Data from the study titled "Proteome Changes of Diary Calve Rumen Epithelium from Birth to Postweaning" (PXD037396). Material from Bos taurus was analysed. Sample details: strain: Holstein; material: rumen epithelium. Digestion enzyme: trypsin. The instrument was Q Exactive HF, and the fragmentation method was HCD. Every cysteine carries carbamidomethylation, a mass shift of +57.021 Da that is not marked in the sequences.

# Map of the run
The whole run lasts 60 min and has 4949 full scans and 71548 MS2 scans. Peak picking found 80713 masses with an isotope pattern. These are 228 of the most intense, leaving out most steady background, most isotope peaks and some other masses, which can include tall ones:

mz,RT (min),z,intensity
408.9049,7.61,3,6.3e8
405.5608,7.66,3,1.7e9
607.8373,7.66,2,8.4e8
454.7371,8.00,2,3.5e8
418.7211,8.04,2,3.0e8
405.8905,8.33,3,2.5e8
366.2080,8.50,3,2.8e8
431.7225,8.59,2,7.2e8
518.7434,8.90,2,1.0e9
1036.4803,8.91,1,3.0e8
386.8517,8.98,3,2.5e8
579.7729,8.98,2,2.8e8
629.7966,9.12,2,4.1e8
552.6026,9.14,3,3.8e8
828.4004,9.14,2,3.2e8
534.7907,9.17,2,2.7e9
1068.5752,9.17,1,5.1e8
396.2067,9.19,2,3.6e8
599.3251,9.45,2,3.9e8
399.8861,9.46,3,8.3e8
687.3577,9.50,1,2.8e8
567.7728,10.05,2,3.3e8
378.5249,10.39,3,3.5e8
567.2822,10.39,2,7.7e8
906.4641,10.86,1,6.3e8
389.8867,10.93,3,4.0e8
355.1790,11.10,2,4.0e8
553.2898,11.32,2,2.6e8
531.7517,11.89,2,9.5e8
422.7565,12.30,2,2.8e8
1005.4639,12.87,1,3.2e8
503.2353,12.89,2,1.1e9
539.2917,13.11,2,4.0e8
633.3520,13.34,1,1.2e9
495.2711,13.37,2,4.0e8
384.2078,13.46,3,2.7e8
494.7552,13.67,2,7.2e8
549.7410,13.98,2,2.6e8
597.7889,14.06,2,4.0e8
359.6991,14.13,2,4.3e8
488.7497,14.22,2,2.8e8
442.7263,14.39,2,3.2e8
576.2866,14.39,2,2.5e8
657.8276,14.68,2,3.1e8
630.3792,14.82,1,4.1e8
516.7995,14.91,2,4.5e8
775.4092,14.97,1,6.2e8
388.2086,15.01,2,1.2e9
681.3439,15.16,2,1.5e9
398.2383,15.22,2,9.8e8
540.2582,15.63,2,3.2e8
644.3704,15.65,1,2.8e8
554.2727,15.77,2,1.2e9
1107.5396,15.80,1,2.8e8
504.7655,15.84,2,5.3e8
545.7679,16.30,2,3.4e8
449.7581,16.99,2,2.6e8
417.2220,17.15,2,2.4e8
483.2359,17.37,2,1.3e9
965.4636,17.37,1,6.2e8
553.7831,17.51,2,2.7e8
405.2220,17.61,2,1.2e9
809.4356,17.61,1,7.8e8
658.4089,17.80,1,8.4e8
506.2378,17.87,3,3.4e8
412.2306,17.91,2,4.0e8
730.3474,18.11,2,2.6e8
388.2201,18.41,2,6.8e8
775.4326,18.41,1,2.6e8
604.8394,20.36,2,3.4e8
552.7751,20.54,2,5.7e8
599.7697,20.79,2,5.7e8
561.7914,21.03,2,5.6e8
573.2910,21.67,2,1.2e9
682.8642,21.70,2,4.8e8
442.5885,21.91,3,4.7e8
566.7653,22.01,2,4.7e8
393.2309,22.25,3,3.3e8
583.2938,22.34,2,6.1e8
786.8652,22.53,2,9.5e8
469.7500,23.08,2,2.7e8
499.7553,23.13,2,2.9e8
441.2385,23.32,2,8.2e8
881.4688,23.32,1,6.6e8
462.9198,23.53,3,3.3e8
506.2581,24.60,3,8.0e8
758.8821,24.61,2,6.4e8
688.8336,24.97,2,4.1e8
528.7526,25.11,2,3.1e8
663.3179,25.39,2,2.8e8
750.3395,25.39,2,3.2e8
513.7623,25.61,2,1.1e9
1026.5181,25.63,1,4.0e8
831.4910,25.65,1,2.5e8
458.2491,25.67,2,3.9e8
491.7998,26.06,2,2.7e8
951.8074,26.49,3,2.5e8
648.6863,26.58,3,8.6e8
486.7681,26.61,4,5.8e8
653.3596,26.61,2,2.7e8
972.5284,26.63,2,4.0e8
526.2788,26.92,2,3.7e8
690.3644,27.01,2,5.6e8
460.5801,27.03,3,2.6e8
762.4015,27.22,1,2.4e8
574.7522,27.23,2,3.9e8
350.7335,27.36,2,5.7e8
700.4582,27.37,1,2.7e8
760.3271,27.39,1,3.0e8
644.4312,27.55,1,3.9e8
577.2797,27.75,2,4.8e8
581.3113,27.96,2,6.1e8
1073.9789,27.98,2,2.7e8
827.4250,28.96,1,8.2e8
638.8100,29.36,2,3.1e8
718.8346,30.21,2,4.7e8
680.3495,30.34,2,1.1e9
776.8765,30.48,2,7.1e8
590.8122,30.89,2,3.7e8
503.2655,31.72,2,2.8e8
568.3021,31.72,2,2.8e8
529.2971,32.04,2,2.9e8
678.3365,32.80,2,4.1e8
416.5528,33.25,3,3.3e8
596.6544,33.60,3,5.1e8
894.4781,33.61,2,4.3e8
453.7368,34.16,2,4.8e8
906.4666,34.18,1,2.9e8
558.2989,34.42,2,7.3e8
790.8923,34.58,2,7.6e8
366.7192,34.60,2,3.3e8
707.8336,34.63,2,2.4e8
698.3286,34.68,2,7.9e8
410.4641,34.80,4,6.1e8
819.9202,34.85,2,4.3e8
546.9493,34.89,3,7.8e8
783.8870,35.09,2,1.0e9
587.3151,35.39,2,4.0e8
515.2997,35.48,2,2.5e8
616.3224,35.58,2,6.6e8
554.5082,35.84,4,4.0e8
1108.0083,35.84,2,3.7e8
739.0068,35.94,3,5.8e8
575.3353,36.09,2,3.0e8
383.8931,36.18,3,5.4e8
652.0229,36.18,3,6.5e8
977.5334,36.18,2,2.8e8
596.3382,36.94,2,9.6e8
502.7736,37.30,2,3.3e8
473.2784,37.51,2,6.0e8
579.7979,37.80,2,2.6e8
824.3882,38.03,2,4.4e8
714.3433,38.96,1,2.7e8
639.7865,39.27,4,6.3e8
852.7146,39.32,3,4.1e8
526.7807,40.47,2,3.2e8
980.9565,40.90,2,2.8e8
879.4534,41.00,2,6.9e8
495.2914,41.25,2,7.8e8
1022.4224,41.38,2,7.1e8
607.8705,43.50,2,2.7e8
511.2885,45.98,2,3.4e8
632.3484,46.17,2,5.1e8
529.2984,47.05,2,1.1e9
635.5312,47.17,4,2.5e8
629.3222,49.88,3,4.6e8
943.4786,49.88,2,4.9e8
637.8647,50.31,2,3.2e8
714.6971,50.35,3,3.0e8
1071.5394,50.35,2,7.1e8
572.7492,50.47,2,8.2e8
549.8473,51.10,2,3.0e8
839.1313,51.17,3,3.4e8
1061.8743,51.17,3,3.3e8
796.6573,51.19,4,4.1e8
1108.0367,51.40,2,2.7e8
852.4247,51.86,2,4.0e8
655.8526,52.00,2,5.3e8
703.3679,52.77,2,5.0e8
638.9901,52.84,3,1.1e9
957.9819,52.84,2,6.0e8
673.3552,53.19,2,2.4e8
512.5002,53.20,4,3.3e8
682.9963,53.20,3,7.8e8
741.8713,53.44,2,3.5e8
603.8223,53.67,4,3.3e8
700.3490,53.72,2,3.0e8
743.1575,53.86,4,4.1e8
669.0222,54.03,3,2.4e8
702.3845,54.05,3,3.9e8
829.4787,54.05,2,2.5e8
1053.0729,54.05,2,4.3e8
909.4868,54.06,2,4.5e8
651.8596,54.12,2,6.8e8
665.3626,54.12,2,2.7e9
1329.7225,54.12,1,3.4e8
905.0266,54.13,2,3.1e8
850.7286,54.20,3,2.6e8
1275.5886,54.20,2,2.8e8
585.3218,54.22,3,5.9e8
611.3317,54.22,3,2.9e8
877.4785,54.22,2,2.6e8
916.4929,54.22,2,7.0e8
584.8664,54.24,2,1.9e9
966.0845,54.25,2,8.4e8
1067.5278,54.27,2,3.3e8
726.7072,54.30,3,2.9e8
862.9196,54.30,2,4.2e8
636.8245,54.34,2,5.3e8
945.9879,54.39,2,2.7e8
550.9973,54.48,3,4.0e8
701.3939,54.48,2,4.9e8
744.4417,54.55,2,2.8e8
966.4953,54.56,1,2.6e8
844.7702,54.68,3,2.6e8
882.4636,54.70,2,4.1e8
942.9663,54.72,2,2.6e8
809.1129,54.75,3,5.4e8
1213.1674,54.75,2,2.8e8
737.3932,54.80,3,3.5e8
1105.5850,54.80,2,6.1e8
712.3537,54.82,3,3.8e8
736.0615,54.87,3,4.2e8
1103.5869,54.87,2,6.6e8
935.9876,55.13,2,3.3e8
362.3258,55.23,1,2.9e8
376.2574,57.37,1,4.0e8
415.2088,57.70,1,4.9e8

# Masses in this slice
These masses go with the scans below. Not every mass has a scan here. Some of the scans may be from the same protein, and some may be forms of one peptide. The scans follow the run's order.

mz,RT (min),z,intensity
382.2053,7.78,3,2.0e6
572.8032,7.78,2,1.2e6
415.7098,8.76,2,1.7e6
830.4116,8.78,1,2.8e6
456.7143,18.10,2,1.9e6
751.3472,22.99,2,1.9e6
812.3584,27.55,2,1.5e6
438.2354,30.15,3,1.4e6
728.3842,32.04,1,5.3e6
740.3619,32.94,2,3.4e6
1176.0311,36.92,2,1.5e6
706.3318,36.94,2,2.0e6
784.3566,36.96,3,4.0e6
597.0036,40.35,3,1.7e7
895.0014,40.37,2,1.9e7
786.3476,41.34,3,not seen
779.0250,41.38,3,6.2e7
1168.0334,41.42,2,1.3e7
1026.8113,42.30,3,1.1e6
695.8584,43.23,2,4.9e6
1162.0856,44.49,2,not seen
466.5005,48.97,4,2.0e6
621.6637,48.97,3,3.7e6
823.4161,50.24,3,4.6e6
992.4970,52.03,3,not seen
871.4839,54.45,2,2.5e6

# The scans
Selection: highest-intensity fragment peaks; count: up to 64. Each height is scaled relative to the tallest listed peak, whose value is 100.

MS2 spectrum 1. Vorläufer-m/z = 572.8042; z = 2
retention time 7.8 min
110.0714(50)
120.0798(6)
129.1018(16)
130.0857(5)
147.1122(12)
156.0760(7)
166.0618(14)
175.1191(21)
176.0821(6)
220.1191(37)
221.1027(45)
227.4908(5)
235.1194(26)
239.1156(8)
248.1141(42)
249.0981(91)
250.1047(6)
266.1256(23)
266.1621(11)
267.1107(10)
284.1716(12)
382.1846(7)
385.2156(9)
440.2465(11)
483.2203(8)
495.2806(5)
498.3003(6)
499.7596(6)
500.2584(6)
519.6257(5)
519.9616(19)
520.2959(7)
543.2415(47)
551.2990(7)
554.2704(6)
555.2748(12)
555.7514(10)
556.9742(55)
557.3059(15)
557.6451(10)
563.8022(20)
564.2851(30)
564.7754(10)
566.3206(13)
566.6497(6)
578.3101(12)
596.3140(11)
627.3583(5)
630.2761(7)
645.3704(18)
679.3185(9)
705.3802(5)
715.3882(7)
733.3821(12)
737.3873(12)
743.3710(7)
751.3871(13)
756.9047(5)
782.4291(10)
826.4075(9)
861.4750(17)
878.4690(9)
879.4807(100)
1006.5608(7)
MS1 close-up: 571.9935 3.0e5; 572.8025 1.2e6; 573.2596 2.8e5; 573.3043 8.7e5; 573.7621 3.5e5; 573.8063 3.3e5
Fragment assignments: 147.1122 -> y1+; 284.1716 -> y2+; 385.2156 -> y3+; 498.3003 -> y4+; 645.3704 -> y5+; 782.4291 -> y6+; 879.4807 -> y7+; 440.2465 -> y7++; 266.1256 -> b2+; 499.7596 -> b8++; 129.1018 -> y1-H2O+; 130.0857 -> y1-NH3+; 266.1621 -> y2-H2O+; 627.3583 -> y5-H2O+; 861.4750 -> y7-H2O+; 500.2584 -> y8-NH3++; 248.1141 -> b2-H2O+; 249.0981 -> b2-NH3+; 630.2761 -> b5-NH3+; 743.3710 -> b6-NH3+; 563.8022 -> precursor-H2O++; 564.2851 -> precursor-NH3++; 221.1027 -> int(TH-H2O); 235.1194 -> int(HP); 239.1156 -> int(TH); 382.1846 -> int(PHF); 596.3140 -> int(PHFLT); 110.0714 -> immonium H; 120.0798 -> immonium F
Suggested sequence: QHPHFLTHK (prob. 0.99)
From: Unconventional myosin-Ic (MYO1C, Q27966)

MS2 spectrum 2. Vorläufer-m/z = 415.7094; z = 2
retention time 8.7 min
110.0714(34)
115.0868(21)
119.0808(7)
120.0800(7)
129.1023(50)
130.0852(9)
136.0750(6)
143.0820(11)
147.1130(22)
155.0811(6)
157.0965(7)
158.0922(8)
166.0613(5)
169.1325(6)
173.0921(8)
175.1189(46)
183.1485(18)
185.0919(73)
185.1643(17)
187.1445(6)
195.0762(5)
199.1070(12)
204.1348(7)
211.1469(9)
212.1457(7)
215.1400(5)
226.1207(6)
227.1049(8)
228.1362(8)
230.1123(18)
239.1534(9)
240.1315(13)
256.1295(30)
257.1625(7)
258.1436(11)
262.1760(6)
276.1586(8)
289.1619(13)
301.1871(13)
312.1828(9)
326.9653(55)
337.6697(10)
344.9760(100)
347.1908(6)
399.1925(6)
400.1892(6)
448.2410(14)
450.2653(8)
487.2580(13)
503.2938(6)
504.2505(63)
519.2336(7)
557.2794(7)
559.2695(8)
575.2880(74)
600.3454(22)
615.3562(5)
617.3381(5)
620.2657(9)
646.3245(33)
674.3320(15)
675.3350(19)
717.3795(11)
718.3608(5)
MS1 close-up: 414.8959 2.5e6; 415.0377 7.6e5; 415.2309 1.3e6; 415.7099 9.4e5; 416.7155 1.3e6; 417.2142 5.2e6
Fragment assignments: 175.1189 -> y1+; 289.1619 -> y3+; 504.2505 -> y5+; 575.2880 -> y6+; 646.3245 -> y7+; 185.0919 -> b2+; 256.1295 -> b3+; 158.0922 -> y1-NH3+; 400.1892 -> y4-NH3+; 557.2794 -> y6-H2O+; 157.0965 -> a2+; 228.1362 -> a3+; 230.1123 -> int(AAS)
Suggested sequence: [+42.0106]-AAAASQGGR (prob. 0.99)
From: Signal peptidase complex subunit 2 (SPCS2, E1BEI2)

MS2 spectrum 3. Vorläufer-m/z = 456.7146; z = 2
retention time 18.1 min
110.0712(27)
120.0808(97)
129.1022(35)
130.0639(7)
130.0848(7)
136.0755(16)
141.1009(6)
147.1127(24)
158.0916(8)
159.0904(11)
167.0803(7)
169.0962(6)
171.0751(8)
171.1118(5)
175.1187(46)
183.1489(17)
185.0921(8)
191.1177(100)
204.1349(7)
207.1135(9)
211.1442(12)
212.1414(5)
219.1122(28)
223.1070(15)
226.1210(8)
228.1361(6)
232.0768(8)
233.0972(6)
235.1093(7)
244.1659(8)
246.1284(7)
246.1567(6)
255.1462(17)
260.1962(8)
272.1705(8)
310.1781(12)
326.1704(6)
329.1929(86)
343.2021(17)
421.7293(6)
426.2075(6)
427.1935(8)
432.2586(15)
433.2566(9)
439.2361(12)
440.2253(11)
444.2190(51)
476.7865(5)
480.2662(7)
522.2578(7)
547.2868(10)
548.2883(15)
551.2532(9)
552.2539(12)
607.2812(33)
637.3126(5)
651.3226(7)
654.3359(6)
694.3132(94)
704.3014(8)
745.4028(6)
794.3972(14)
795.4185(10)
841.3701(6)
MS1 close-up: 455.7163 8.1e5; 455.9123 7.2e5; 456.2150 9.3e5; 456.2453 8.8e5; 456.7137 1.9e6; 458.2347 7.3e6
Fragment assignments: 175.1187 -> y1+; 272.1705 -> y2+; 329.1929 -> y3+; 444.2190 -> y4+; 607.2812 -> y5+; 694.3132 -> y6+; 219.1122 -> b2+; 158.0916 -> y1-NH3+; 255.1462 -> y2-NH3+; 426.2075 -> y4-H2O+; 427.1935 -> y4-NH3+; 191.1177 -> a2+; 207.1135 -> int(FS-CO); 235.1093 -> int(FS); 120.0808 -> immonium F; 136.0755 -> immonium Y
Suggested sequence: AFSYN[+0.9840]GPR (prob. 0.99)
From: Protein disulfide-isomerase A4 (PDIA4, Q29RV1)

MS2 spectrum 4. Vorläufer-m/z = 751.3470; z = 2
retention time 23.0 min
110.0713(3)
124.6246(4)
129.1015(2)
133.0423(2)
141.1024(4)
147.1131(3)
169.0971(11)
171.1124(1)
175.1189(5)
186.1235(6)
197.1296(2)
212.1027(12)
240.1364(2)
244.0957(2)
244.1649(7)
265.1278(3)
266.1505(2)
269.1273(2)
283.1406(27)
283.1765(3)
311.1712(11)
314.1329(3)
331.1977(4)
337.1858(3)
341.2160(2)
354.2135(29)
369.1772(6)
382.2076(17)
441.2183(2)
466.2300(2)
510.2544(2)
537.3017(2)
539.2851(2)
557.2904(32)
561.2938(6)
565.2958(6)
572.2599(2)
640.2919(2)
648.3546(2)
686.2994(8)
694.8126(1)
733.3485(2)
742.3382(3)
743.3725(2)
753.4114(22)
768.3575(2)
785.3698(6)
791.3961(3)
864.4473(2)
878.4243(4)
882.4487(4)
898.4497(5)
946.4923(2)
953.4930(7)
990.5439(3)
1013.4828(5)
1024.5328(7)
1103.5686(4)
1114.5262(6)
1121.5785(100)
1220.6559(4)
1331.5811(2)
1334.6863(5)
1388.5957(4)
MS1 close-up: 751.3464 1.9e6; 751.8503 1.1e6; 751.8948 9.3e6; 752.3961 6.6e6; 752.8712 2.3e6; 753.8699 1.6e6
Fragment assignments: 175.1189 -> y1+; 441.2183 -> y3+; 572.2599 -> y4+; 686.2994 -> y5+; 785.3698 -> y6+; 898.4497 -> y7+; 1013.4828 -> y8+; 1114.5262 -> y9+; 1331.5811 -> y11+; 1388.5957 -> y12+; 694.8126 -> y12++; 171.1124 -> b2+; 742.3382 -> precursor-H2O++; 110.0713 -> immonium H; 133.0423 -> immonium C(cam)
Suggested sequence: IGGCTDLVNMHER (prob. 0.90)
From: Glutaredoxin-1 (GLRX, P10575)

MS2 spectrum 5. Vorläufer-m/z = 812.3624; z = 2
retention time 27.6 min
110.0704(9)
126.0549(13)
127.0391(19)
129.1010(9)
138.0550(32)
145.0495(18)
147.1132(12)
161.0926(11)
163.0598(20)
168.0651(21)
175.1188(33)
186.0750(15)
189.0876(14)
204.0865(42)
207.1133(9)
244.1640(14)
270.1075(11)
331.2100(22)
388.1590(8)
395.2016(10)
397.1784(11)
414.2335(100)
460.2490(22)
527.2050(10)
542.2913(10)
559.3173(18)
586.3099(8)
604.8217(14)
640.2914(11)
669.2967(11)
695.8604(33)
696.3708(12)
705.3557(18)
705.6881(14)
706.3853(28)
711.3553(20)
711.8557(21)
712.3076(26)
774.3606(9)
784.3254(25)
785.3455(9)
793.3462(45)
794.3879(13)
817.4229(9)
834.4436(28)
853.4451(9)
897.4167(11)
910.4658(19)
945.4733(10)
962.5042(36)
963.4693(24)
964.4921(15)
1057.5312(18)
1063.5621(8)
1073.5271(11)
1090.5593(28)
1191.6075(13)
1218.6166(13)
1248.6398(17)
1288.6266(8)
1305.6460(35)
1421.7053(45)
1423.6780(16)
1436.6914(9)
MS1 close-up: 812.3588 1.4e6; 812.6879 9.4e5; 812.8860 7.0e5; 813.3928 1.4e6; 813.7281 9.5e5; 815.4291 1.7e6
Fragment assignments: 147.1132 -> y1+; 669.2967 -> y5+; 784.3254 -> y6+; 897.4167 -> y7+; 712.3076 -> y12++; 129.1010 -> y1-H2O+
Suggested sequence: LSPGDEQIN[+0.9840]CFNTK (prob. 0.75)
From: Extracellular matrix protein 1 (ECM1, A0ABI0P3X9), if the peptide is right

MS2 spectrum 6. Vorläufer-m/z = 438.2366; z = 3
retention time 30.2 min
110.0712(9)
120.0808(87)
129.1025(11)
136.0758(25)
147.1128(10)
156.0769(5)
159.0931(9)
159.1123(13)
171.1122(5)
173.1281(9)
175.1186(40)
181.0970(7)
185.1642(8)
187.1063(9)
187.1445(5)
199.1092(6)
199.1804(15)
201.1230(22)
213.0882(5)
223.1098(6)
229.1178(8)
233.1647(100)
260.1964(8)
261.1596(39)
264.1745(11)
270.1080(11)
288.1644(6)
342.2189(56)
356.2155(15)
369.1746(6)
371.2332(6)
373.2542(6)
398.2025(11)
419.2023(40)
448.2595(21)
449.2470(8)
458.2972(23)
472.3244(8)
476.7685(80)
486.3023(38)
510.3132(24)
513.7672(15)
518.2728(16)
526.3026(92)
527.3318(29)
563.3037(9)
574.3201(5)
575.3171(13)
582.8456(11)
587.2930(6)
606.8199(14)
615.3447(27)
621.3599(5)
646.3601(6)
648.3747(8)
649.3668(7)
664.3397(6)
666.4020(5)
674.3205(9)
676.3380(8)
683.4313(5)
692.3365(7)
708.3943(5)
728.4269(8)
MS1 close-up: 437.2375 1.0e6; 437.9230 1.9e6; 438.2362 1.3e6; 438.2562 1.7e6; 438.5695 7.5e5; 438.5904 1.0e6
Fragment assignments: 147.1128 -> y1+; 260.1964 -> y2+; 458.2972 -> y4+; 621.3599 -> y5+; 708.3943 -> y6+; 419.2023 -> b3+; 518.2728 -> b4+; 692.3365 -> b6+; 129.1025 -> y1-H2O+; 587.2930 -> b5-H2O+; 674.3205 -> b6-H2O+; 664.3397 -> a6+; 120.0808 -> immonium F; 136.0758 -> immonium Y
Suggested sequence: RFDVSSYPTLK (prob. 0.99)
From: Protein disulfide-isomerase A4 (PDIA4, Q29RV1)

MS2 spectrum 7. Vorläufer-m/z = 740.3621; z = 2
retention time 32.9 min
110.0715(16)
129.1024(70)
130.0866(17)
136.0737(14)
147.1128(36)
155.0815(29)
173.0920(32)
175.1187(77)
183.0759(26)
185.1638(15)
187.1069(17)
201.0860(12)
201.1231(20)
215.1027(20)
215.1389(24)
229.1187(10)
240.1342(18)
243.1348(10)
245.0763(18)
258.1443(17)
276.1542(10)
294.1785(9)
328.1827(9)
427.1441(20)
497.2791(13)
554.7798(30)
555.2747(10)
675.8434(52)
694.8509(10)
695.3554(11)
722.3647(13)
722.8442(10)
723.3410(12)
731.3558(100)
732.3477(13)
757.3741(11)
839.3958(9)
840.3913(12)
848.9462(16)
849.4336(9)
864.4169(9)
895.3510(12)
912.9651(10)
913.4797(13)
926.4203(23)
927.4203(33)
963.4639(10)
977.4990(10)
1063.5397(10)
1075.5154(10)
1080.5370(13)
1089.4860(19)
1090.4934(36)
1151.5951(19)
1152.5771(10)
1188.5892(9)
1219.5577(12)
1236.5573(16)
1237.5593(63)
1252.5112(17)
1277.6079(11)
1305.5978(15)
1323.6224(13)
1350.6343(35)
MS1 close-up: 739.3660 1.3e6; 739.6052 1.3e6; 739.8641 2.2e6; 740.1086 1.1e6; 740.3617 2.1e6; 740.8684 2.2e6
Fragment assignments: 147.1128 -> y1+; 276.1542 -> y2+; 1075.5154 -> y8+; 675.8434 -> y10++; 258.1443 -> b2+; 129.1024 -> y1-H2O+; 130.0866 -> y1-NH3+; 240.1342 -> b2-H2O+; 731.3558 -> precursor-H2O++; 136.0737 -> immonium Y
Suggested sequence: EKFFERFYGEK (prob. 0.40)

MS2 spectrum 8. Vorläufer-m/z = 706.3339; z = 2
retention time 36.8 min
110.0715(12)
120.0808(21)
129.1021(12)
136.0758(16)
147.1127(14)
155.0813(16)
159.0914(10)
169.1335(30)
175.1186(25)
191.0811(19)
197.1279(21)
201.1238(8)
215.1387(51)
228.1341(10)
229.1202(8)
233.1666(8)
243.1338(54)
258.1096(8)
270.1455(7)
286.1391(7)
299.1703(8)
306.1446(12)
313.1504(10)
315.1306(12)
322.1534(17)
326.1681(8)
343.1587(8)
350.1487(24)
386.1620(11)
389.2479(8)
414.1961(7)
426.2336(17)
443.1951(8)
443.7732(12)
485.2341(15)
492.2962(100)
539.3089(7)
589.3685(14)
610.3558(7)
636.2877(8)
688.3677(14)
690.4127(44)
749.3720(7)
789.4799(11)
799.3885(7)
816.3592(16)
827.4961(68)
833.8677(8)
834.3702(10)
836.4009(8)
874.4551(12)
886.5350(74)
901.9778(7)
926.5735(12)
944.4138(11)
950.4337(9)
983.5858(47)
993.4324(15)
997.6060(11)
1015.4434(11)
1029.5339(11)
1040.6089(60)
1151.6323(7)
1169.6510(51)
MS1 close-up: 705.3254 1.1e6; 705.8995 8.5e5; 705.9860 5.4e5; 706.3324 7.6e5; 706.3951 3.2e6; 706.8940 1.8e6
Fragment assignments: 175.1186 -> y1+; 636.2877 -> y5+; 749.3720 -> y6+; 306.1446 -> b3+; 993.4324 -> b9+; 120.0808 -> immonium F
Suggested sequence: SAFIDELCGSR[+0.9840]R (prob. 0.40)
From: Extracellular matrix protein 1 (ECM1, A0ABI0P3X9), if the peptide is right

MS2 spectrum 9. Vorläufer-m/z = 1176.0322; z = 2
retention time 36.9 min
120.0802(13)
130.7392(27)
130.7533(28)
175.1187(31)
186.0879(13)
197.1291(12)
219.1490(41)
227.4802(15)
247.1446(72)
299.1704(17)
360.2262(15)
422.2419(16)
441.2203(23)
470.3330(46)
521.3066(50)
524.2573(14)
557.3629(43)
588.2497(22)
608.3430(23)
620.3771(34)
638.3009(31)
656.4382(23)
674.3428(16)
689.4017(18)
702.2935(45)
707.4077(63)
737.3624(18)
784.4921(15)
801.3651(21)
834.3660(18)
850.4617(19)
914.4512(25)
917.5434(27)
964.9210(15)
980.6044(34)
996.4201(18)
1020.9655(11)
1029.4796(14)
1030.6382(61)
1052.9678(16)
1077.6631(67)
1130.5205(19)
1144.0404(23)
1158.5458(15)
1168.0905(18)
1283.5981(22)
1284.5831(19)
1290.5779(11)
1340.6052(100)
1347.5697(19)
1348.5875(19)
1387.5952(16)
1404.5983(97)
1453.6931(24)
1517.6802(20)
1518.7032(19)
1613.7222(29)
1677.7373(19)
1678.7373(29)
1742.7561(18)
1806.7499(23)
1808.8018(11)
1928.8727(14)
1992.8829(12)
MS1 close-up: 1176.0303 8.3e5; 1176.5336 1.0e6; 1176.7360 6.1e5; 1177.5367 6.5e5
Fragment assignments: 175.1187 -> y1+; 441.2203 -> y3+; 588.2497 -> y4+; 702.2935 -> y5+; 801.3651 -> y6+; 914.4512 -> y7+; 1029.4796 -> y8+; 1130.5205 -> y9+; 1290.5779 -> y10+; 1347.5697 -> y11+; 1404.5983 -> y12+; 1517.6802 -> y13+; 1677.7373 -> y14+; 1806.7499 -> y15+; 996.4201 -> y17++; 1052.9678 -> y18++; 247.1446 -> b2+; 360.2262 -> b3+; 674.3428 -> b6+; 834.3660 -> b7+; 524.2573 -> y4-CH4SO+; 638.3009 -> y5-CH4SO+; 737.3624 -> y6-CH4SO+; 1340.6052 -> y12-CH4SO+; 1387.5952 -> y12-NH3+; 1613.7222 -> y14-CH4SO+; 1742.7561 -> y15-CH4SO+; 1020.9655 -> y18-CH4SO++; 219.1490 -> a2+; 299.1704 -> int(IGQ); 120.0802 -> immonium F; 1678.7373 -> y14+ iso1
Suggested sequence: VFIGQECIGGCTDLVNM[+15.9949]HER (prob. 0.99)
From: Glutaredoxin-1 (GLRX, P10575)

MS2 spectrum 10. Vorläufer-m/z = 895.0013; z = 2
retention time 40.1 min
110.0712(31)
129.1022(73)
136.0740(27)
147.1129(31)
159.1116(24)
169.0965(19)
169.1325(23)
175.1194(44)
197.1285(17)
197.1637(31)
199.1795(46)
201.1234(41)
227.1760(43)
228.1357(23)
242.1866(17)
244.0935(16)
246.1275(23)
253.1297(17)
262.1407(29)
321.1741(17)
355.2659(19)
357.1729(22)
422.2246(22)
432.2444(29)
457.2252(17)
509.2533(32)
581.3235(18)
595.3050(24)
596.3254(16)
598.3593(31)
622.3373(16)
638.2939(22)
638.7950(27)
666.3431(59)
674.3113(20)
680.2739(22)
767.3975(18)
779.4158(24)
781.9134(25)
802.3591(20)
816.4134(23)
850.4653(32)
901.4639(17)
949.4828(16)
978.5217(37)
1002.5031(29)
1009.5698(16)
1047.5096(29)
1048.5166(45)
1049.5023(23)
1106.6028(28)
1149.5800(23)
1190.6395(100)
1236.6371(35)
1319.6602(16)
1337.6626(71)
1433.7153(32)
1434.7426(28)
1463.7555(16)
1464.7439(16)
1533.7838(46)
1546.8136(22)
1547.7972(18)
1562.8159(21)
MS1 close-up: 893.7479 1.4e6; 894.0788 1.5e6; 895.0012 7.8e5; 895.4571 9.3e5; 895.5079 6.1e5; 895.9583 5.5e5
Fragment assignments: 147.1129 -> y1+; 321.1741 -> y3+; 422.2246 -> y4+; 509.2533 -> y5+; 622.3373 -> y6+; 850.4653 -> y8+; 978.5217 -> y9+; 1106.6028 -> y10+; 1463.7555 -> y13+; 1562.8159 -> y14+; 781.9134 -> y14++; 227.1760 -> b2+; 129.1022 -> y1-H2O+; 666.3431 -> y12-NH3++; 199.1795 -> a2+; 457.2252 -> int(IVDE)
Suggested sequence: IIVDELKQEVISTSSK (prob. 0.99)
From: Small ribosomal subunit protein RACK1 (RACK1, P63243)

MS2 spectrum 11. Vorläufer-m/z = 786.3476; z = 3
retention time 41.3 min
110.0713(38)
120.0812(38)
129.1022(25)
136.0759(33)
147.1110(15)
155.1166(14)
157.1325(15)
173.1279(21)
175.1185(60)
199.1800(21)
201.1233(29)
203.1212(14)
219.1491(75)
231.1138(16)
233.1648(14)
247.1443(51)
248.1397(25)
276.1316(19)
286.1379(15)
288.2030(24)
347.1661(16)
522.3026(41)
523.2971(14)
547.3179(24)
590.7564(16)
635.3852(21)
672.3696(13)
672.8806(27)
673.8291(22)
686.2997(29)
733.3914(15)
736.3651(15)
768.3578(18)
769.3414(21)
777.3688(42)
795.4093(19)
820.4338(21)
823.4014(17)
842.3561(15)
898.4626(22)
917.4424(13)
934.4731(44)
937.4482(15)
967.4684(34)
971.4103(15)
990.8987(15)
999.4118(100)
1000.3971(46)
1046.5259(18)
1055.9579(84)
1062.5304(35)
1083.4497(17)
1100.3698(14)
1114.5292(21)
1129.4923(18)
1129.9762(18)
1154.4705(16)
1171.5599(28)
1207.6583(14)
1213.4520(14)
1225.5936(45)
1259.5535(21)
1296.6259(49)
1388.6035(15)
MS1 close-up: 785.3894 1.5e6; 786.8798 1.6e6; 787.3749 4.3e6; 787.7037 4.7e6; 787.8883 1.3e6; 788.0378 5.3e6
Fragment assignments: 175.1185 -> y1+; 686.2997 -> y5+; 898.4626 -> y7+; 1114.5292 -> y9+; 1388.6035 -> y12+; 999.4118 -> y17++; 1055.9579 -> y18++; 1129.4923 -> y19++; 247.1443 -> b2+; 990.8987 -> y17-NH3++; 1083.4497 -> b19-NH3++; 219.1491 -> a2+; 110.0713 -> immonium H; 120.0812 -> immonium F
Suggested sequence: VFIGQECIGGCTDLVNMHER plus a sodium ion in place of a proton (+21.982 Da), site not determined (prob. 0.40)
From: Glutaredoxin-1 (GLRX, P10575), if the peptide is right

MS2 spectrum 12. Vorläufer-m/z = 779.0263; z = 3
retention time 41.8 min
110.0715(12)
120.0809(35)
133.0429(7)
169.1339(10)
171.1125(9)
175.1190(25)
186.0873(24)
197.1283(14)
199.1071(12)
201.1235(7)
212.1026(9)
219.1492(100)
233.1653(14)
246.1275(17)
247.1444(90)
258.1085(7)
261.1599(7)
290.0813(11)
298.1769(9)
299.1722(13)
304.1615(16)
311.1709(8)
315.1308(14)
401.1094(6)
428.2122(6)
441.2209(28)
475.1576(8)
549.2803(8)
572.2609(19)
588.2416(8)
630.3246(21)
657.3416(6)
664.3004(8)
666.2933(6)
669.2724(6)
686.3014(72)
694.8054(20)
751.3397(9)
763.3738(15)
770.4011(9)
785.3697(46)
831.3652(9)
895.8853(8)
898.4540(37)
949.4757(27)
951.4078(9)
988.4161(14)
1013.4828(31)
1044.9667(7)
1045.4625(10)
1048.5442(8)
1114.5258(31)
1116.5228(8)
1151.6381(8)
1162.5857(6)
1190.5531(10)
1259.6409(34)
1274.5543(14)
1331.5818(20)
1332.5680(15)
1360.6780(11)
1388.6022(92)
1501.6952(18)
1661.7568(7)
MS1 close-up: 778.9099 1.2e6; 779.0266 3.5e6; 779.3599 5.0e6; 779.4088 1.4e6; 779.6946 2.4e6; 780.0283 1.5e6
Compared with scan 9, this peptide measures about 15.99 Da lighter. Recurring here: scan 9's b2+, y1+ and y3+. Moved by the same mass: scan 9's y4+ to 572.2609, y5+ to 686.3014, y6+ to 785.3697, y7+ to 898.4540, y8+ to 1013.4828.
Fragment assignments: 175.1190 -> y1+; 304.1615 -> y2+; 441.2209 -> y3+; 572.2609 -> y4+; 686.3014 -> y5+; 785.3697 -> y6+; 898.4540 -> y7+; 1013.4828 -> y8+; 1114.5258 -> y9+; 1274.5543 -> y10+; 1331.5818 -> y11+; 666.2933 -> y11++; 1388.6022 -> y12+; 694.8054 -> y12++; 1501.6952 -> y13+; 751.3397 -> y13++; 831.3652 -> y14++; 895.8853 -> y15++; 988.4161 -> y17++; 1044.9667 -> y18++; 247.1444 -> b2+; 669.2724 -> y5-NH3+; 951.4078 -> y16-NH3++; 219.1492 -> a2+; 171.1125 -> int(IG); 186.0873 -> int(GQ); 233.1653 -> int(FI-CO); 258.1085 -> int(QE); 261.1599 -> int(FI); 290.0813 -> int(EC); 299.1722 -> int(IGQ); 315.1308 -> int(GQE); 428.2122 -> int(IGQE); 475.1576 -> int(GQEC); 110.0715 -> immonium H; 120.0809 -> immonium F; 133.0429 -> immonium C(cam); 1045.4625 -> y18++ iso1
Suggested sequence: VFIGQECIGGCTDLVNMHER (prob. 0.99)
From: Glutaredoxin-1 (GLRX, P10575)
Likely interfering peptide: VPTPNVSVVDLTCR (2+, m/z 778.91): 197.1283 -> b2+; 298.1769 -> b3+; 549.2803 -> y4+; 763.3738 -> y6+; 949.4757 -> y8+; 1048.5442 -> y9+; 1162.5857 -> y10+; 1259.6409 -> y11+

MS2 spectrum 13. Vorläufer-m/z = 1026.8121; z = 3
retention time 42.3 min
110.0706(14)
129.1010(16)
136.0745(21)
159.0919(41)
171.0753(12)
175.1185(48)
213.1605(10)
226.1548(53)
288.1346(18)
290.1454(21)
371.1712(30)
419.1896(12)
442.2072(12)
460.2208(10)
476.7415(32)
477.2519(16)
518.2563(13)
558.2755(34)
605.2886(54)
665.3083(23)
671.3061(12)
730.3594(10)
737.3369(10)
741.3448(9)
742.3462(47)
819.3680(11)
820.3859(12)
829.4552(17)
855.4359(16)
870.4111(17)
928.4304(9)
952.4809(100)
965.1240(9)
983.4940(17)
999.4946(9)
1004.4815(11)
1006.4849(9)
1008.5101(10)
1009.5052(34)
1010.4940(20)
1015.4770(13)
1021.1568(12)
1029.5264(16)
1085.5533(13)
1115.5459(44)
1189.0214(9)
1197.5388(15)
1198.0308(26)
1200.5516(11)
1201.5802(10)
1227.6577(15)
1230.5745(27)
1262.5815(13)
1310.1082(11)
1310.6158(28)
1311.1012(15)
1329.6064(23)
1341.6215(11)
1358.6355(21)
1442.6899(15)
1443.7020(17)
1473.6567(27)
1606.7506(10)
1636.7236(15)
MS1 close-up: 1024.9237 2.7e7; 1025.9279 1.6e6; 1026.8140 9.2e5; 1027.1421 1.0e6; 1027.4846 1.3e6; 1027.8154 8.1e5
Fragment assignments: 175.1185 -> y1+; 290.1454 -> y2+; 419.1896 -> y3+; 518.2563 -> y4+; 605.2886 -> y5+; 742.3462 -> y6+; 855.4359 -> y7+; 952.4809 -> y8+; 476.7415 -> y8++; 1115.5459 -> y9+; 558.2755 -> y9++; 1230.5745 -> y10+; 1358.6355 -> y11+; 1473.6567 -> y12+; 737.3369 -> y12++; 1636.7236 -> y13+; 1197.5388 -> y20++; 1310.1082 -> y22++; 288.1346 -> b2+; 460.2208 -> b4+; 1085.5533 -> b10+; 1200.5516 -> b11+; 1329.6064 -> b12+; 665.3083 -> b12++; 1442.6899 -> b13+; 1341.6215 -> y11-NH3+; 671.3061 -> y11-NH3++; 1189.0214 -> y20-NH3++; 371.1712 -> b3-H2O+; 442.2072 -> b4-H2O+; 226.1548 -> int(PK); 110.0706 -> immonium H; 136.0745 -> immonium Y; 159.0919 -> immonium W; 1198.0308 -> y20++ iso1; 1310.6158 -> y22++ iso1; 1443.7020 -> b13+ iso1
Suggested sequence: WTTAPKPTMADELYDQDYPIHSVEDR (prob. 0.99)
From: Glycine amidinotransferase, mitochondrial (GATM, Q2HJ74)

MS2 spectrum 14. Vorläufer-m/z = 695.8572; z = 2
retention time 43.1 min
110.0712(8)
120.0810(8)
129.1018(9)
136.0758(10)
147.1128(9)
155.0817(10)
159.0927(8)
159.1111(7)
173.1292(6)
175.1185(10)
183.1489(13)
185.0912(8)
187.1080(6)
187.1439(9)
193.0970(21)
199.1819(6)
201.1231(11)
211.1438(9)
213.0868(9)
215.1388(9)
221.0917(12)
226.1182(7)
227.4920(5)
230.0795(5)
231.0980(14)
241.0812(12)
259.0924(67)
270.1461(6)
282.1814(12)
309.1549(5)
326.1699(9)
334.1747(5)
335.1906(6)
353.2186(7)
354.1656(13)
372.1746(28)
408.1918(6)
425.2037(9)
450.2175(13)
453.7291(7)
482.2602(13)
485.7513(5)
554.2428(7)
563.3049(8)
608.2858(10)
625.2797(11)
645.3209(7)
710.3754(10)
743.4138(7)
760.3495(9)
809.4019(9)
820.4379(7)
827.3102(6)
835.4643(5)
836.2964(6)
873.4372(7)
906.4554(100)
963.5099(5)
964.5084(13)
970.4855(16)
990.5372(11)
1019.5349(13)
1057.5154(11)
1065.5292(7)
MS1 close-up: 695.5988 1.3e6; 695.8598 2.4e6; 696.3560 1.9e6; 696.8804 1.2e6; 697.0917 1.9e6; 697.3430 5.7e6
Fragment assignments: 147.1128 -> y1+; 425.2037 -> y3+; 554.2428 -> y4+; 625.2797 -> y5+; 809.4019 -> y7+; 906.4554 -> y8+; 453.7291 -> y8++; 1019.5349 -> y9+; 259.0924 -> b2+; 372.1746 -> b3+; 129.1018 -> y1-H2O+; 241.0812 -> b2-H2O+; 354.1656 -> b3-H2O+; 231.0980 -> a2+; 183.1489 -> int(IP-CO); 211.1438 -> int(IP); 282.1814 -> int(PLA); 353.2186 -> int(PLAA); 482.2602 -> int(PLAAE); 645.3209 -> int(PLAAEY); 136.0758 -> immonium Y
Suggested sequence: EEIIPLAAEYDK (prob. 0.99)
From: Medium-chain specific acyl-CoA dehydrogenase, mitochondrial (ACADM, Q3SZB4)

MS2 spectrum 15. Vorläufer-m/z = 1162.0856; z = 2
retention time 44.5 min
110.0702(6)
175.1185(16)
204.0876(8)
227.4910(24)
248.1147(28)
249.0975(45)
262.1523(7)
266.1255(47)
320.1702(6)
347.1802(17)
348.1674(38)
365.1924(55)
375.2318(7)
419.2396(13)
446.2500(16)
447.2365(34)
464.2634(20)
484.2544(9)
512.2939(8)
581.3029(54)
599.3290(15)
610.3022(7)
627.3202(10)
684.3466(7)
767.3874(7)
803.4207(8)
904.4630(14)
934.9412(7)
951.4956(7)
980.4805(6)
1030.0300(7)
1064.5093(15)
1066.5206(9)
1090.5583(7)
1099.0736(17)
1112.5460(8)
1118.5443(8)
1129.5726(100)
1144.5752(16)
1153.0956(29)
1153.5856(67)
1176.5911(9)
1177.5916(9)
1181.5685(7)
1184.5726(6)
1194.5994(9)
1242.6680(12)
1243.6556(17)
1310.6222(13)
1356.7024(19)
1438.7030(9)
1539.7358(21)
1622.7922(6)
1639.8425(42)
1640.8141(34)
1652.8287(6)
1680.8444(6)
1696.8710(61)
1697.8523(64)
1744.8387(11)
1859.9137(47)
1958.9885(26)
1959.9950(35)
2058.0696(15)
Fragment assignments: 175.1185 -> y1+; 262.1523 -> y2+; 375.2318 -> y3+; 512.2939 -> y4+; 599.3290 -> y5+; 803.4207 -> y7+; 904.4630 -> y8+; 1129.5726 -> y10+; 1242.6680 -> y11+; 1356.7024 -> y12+; 1639.8425 -> y14+; 1696.8710 -> y15+; 1859.9137 -> y16+; 1958.9885 -> y17+; 2058.0696 -> y18+; 266.1255 -> b2+; 365.1924 -> b3+; 464.2634 -> b4+; 627.3202 -> b5+; 684.3466 -> b6+; 1194.5994 -> b10+; 1112.5460 -> y10-NH3+; 1622.7922 -> y14-NH3+; 248.1147 -> b2-H2O+; 249.0975 -> b2-NH3+; 347.1802 -> b3-H2O+; 348.1674 -> b3-NH3+; 446.2500 -> b4-H2O+; 447.2365 -> b4-NH3+; 610.3022 -> b5-NH3+; 1064.5093 -> b9-NH3+; 1176.5911 -> b10-H2O+; 1177.5916 -> b10-NH3+; 1066.5206 -> b19-NH3++; 1153.0956 -> precursor-H2O++; 1153.5856 -> precursor-NH3++; 110.0702 -> immonium H; 1959.9950 -> y17+ iso1
Suggested sequence: QHVVYGPWNLPQTGFSHLSR (prob. 0.99)
From: Extracellular matrix protein 1 (ECM1, A0ABI0P3X9)

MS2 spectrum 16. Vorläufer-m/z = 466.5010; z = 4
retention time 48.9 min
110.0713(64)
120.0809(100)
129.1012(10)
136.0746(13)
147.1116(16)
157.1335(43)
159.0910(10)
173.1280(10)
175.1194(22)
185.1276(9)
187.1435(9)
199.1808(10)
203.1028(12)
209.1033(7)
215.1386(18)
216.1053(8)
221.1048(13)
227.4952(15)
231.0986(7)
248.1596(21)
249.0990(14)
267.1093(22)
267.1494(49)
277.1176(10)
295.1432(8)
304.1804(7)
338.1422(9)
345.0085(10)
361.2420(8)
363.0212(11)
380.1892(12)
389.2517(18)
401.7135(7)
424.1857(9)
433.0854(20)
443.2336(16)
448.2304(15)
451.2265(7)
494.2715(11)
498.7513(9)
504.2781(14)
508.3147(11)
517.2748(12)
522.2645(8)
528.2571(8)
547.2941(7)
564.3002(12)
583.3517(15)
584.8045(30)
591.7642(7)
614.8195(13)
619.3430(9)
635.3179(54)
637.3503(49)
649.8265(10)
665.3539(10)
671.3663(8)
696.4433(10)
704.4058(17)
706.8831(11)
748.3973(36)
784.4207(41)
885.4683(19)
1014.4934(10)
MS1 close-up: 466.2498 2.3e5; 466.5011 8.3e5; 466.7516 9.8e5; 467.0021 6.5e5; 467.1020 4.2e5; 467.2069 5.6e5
Fragment assignments: 175.1194 -> y1+; 389.2517 -> y3+; 504.2781 -> y4+; 635.3179 -> y5+; 748.3973 -> y6+; 885.4683 -> y7+; 443.2336 -> y7++; 1014.4934 -> y8+; 564.3002 -> y9++; 614.8195 -> y10++; 671.3663 -> y11++; 706.8831 -> y12++; 517.2748 -> y13+++; 185.1276 -> b2+; 451.2265 -> b4+; 522.2645 -> b5+; 498.7513 -> y8-H2O++; 157.1335 -> a2+; 494.2715 -> a5+; 110.0713 -> immonium H
Suggested sequence: ALEHALTLEHIMDLTR (prob. 0.99)
From: Cytoplasmic dynein 1 heavy chain 1 (DYNC1H1, E1BDX8)

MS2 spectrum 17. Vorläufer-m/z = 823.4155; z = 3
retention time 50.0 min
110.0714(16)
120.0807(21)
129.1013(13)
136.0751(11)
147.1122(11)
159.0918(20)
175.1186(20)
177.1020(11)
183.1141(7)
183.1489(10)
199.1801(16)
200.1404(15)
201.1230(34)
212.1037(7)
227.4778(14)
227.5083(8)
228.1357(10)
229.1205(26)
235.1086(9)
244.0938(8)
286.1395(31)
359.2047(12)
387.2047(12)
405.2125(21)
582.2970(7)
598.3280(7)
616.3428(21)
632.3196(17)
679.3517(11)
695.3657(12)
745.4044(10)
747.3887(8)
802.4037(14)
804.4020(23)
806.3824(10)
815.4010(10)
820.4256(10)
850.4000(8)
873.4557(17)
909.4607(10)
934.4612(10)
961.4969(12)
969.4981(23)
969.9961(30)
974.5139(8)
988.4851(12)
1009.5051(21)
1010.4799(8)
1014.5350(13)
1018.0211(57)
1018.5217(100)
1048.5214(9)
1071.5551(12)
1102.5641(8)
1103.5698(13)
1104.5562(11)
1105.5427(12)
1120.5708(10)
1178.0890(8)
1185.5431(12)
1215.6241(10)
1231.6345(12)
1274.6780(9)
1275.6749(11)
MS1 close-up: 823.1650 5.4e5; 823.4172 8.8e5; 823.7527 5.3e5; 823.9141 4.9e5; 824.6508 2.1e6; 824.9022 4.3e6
Fragment assignments: 175.1186 -> y1+; 359.2047 -> y3+; 632.3196 -> y5+; 745.4044 -> y6+; 873.4557 -> y7+; 988.4851 -> y8+; 1215.6241 -> y10+; 969.4981 -> y17++; 1018.0211 -> y18++; 229.1205 -> b2+; 286.1395 -> b3+; 1103.5698 -> b20++; 228.1357 -> y4-NH3++; 1009.5051 -> y18-NH3++; 1120.5708 -> b11-NH3+; 909.4607 -> b17-H2O++; 201.1230 -> a2+; 387.2047 -> int(ICL); 120.0807 -> immonium F; 969.9961 -> y17++ iso1; 1018.5217 -> y18++ iso1
Suggested sequence: LDGFPPGRPSLDNLDQICLPSR isolated at M+1 (prob. 0.60); else LDGFPPGRPSLDN[+0.9840]LDQICLPSR (prob. 0.25)
From: Extracellular matrix protein 1 (ECM1, A0ABI0P3X9)

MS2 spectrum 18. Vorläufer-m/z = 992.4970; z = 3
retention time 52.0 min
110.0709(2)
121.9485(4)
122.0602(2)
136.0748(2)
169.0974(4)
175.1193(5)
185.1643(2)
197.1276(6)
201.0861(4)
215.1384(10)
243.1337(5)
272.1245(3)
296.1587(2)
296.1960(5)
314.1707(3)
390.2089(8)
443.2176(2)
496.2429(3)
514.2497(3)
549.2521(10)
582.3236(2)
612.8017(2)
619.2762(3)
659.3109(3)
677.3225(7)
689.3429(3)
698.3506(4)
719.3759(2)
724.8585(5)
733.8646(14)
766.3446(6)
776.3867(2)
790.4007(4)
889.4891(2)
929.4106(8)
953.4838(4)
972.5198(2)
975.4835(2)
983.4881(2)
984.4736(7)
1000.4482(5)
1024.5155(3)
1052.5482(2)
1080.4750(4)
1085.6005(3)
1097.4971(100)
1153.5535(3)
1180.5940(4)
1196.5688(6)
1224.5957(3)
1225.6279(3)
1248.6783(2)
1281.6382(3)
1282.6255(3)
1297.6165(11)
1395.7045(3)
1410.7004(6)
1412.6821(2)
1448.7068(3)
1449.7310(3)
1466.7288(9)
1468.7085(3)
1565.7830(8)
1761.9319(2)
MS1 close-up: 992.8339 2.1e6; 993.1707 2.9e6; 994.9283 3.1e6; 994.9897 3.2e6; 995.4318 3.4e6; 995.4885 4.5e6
Fragment assignments: 175.1193 -> y1+; 390.2089 -> y3+; 619.2762 -> y5+; 766.3446 -> y6+; 929.4106 -> y7+; 1000.4482 -> y8+; 1097.4971 -> y9+; 549.2521 -> y9++; 1196.5688 -> y10+; 1297.6165 -> y11+; 1410.7004 -> y12+; 243.1337 -> b2+; 314.1707 -> b3+; 443.2176 -> b4+; 514.2497 -> b5+; 677.3225 -> b6+; 790.4007 -> b7+; 984.4736 -> b9+; 1180.5940 -> b11+; 1281.6382 -> b12+; 1395.7045 -> b13+; 698.3506 -> b13++; 1466.7288 -> b14+; 733.8646 -> b14++; 1565.7830 -> b15+; 1080.4750 -> y9-NH3+; 296.1587 -> b3-H2O+; 496.2429 -> b5-H2O+; 659.3109 -> b6-H2O+; 689.3429 -> b13-H2O++; 1448.7068 -> b14-H2O+; 724.8585 -> b14-H2O++; 1761.9319 -> b17-H2O+; 215.1384 -> a2+; 169.0974 -> int(PA); 197.1276 -> int(PV); 201.0861 -> int(AE); 272.1245 -> int(AEA); 582.3236 -> int(PVTNAV); 110.0709 -> immonium H; 136.0748 -> immonium Y
Suggested sequence: EIAEAYLGHPVTNAVITVPAYFNDSQR (prob. 0.99)
From: Heat shock 70 kDa protein 1A (HSPA1A, Q27975) (or a close relative)

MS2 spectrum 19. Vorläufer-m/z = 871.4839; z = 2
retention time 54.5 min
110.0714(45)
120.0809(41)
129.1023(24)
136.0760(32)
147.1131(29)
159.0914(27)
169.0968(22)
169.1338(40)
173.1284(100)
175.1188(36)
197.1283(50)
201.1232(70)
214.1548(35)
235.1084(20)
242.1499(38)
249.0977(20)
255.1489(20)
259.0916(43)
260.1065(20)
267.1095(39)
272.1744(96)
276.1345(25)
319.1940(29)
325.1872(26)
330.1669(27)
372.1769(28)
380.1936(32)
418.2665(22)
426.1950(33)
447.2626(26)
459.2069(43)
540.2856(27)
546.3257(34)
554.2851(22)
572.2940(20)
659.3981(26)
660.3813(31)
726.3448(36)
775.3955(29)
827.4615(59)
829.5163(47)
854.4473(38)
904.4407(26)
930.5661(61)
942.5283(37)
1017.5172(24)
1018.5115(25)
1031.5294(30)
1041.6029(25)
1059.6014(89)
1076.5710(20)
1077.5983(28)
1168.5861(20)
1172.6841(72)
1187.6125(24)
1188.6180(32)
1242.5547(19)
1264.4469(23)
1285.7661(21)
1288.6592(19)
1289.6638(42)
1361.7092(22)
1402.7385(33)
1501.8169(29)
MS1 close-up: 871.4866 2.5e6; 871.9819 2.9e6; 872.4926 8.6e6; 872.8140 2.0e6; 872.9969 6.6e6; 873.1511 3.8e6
Fragment assignments: 175.1188 -> y1+; 775.3955 -> y6+; 904.4407 -> y7+; 1017.5172 -> y8+; 1187.6125 -> y10+; 1288.6592 -> y11+; 242.1499 -> b2+; 214.1548 -> a2+; 1018.5115 -> y8+ iso1; 1188.6180 -> y10+ iso1
Suggested sequence: QIVLTGILEQVVNCR (prob. 0.90)
From: Vacuolar protein sorting-associated protein 35 (VPS35, Q2HJG5)

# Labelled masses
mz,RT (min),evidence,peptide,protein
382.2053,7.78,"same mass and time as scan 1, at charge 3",QHPHFLTHK,MYO1C
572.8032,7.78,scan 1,QHPHFLTHK,MYO1C
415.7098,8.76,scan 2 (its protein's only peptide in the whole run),[+42.0106]-AAAASQGGR,SPCS2 (rests on one peptide)
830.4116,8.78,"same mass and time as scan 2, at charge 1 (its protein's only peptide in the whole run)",[+42.0106]-AAAASQGGR,SPCS2 (rests on one peptide)
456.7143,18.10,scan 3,AFSYN[+0.9840]GPR,PDIA4
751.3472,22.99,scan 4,IGGCTDLVNMHER,GLRX
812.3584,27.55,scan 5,LSPGDEQIN[+0.9840]CFNTK (uncertain),"ECM1, if the peptide is right"
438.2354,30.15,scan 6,RFDVSSYPTLK,PDIA4
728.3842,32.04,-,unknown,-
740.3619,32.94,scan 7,EKFFERFYGEK (only a guess),-
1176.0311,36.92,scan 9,VFIGQECIGGCTDLVNM[+15.9949]HER,GLRX
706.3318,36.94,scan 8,SAFIDELCGSR[+0.9840]R (only a guess),"ECM1, if the peptide is right"
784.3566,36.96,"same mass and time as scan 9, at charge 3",VFIGQECIGGCTDLVNM[+15.9949]HER,GLRX
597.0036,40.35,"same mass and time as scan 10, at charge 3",IIVDELKQEVISTSSK,RACK1
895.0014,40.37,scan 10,IIVDELKQEVISTSSK,RACK1
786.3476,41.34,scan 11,"VFIGQECIGGCTDLVNMHER plus a sodium ion in place of a proton (+21.982 Da), site not determined (only a guess)","GLRX, if the peptide is right"
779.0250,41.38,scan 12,VFIGQECIGGCTDLVNMHER,GLRX
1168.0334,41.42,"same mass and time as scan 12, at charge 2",VFIGQECIGGCTDLVNMHER,GLRX
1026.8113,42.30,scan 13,WTTAPKPTMADELYDQDYPIHSVEDR,GATM
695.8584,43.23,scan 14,EEIIPLAAEYDK,ACADM
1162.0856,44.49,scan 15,QHVVYGPWNLPQTGFSHLSR,ECM1
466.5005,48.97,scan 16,ALEHALTLEHIMDLTR,DYNC1H1
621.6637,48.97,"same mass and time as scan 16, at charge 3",ALEHALTLEHIMDLTR,DYNC1H1
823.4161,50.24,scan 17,LDGFPPGRPSLDNLDQICLPSR isolated at M+1 (modification uncertain),ECM1
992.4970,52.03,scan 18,EIAEAYLGHPVTNAVITVPAYFNDSQR,HSPA1A (or a close relative)
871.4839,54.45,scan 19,QIVLTGILEQVVNCR,VPS35

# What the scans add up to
- Scans 3 and 6: 2 peptides of Protein disulfide-isomerase A4 (PDIA4, Q29RV1). These scans cover residues 245-255 and 262-269 of its 643 residues.
- Scans 4, 9 and 12: 2 peptides of Glutaredoxin-1 (GLRX, P10575). These scans cover residues 73-92 of its 106 residues. Scan 11 may belong here too.
- Scans 15 and 17: 2 peptides of Extracellular matrix protein 1 (ECM1, A0ABI0P3X9). These scans cover residues 198-239 of its 574 residues. Scans 5 and 8 may belong here too.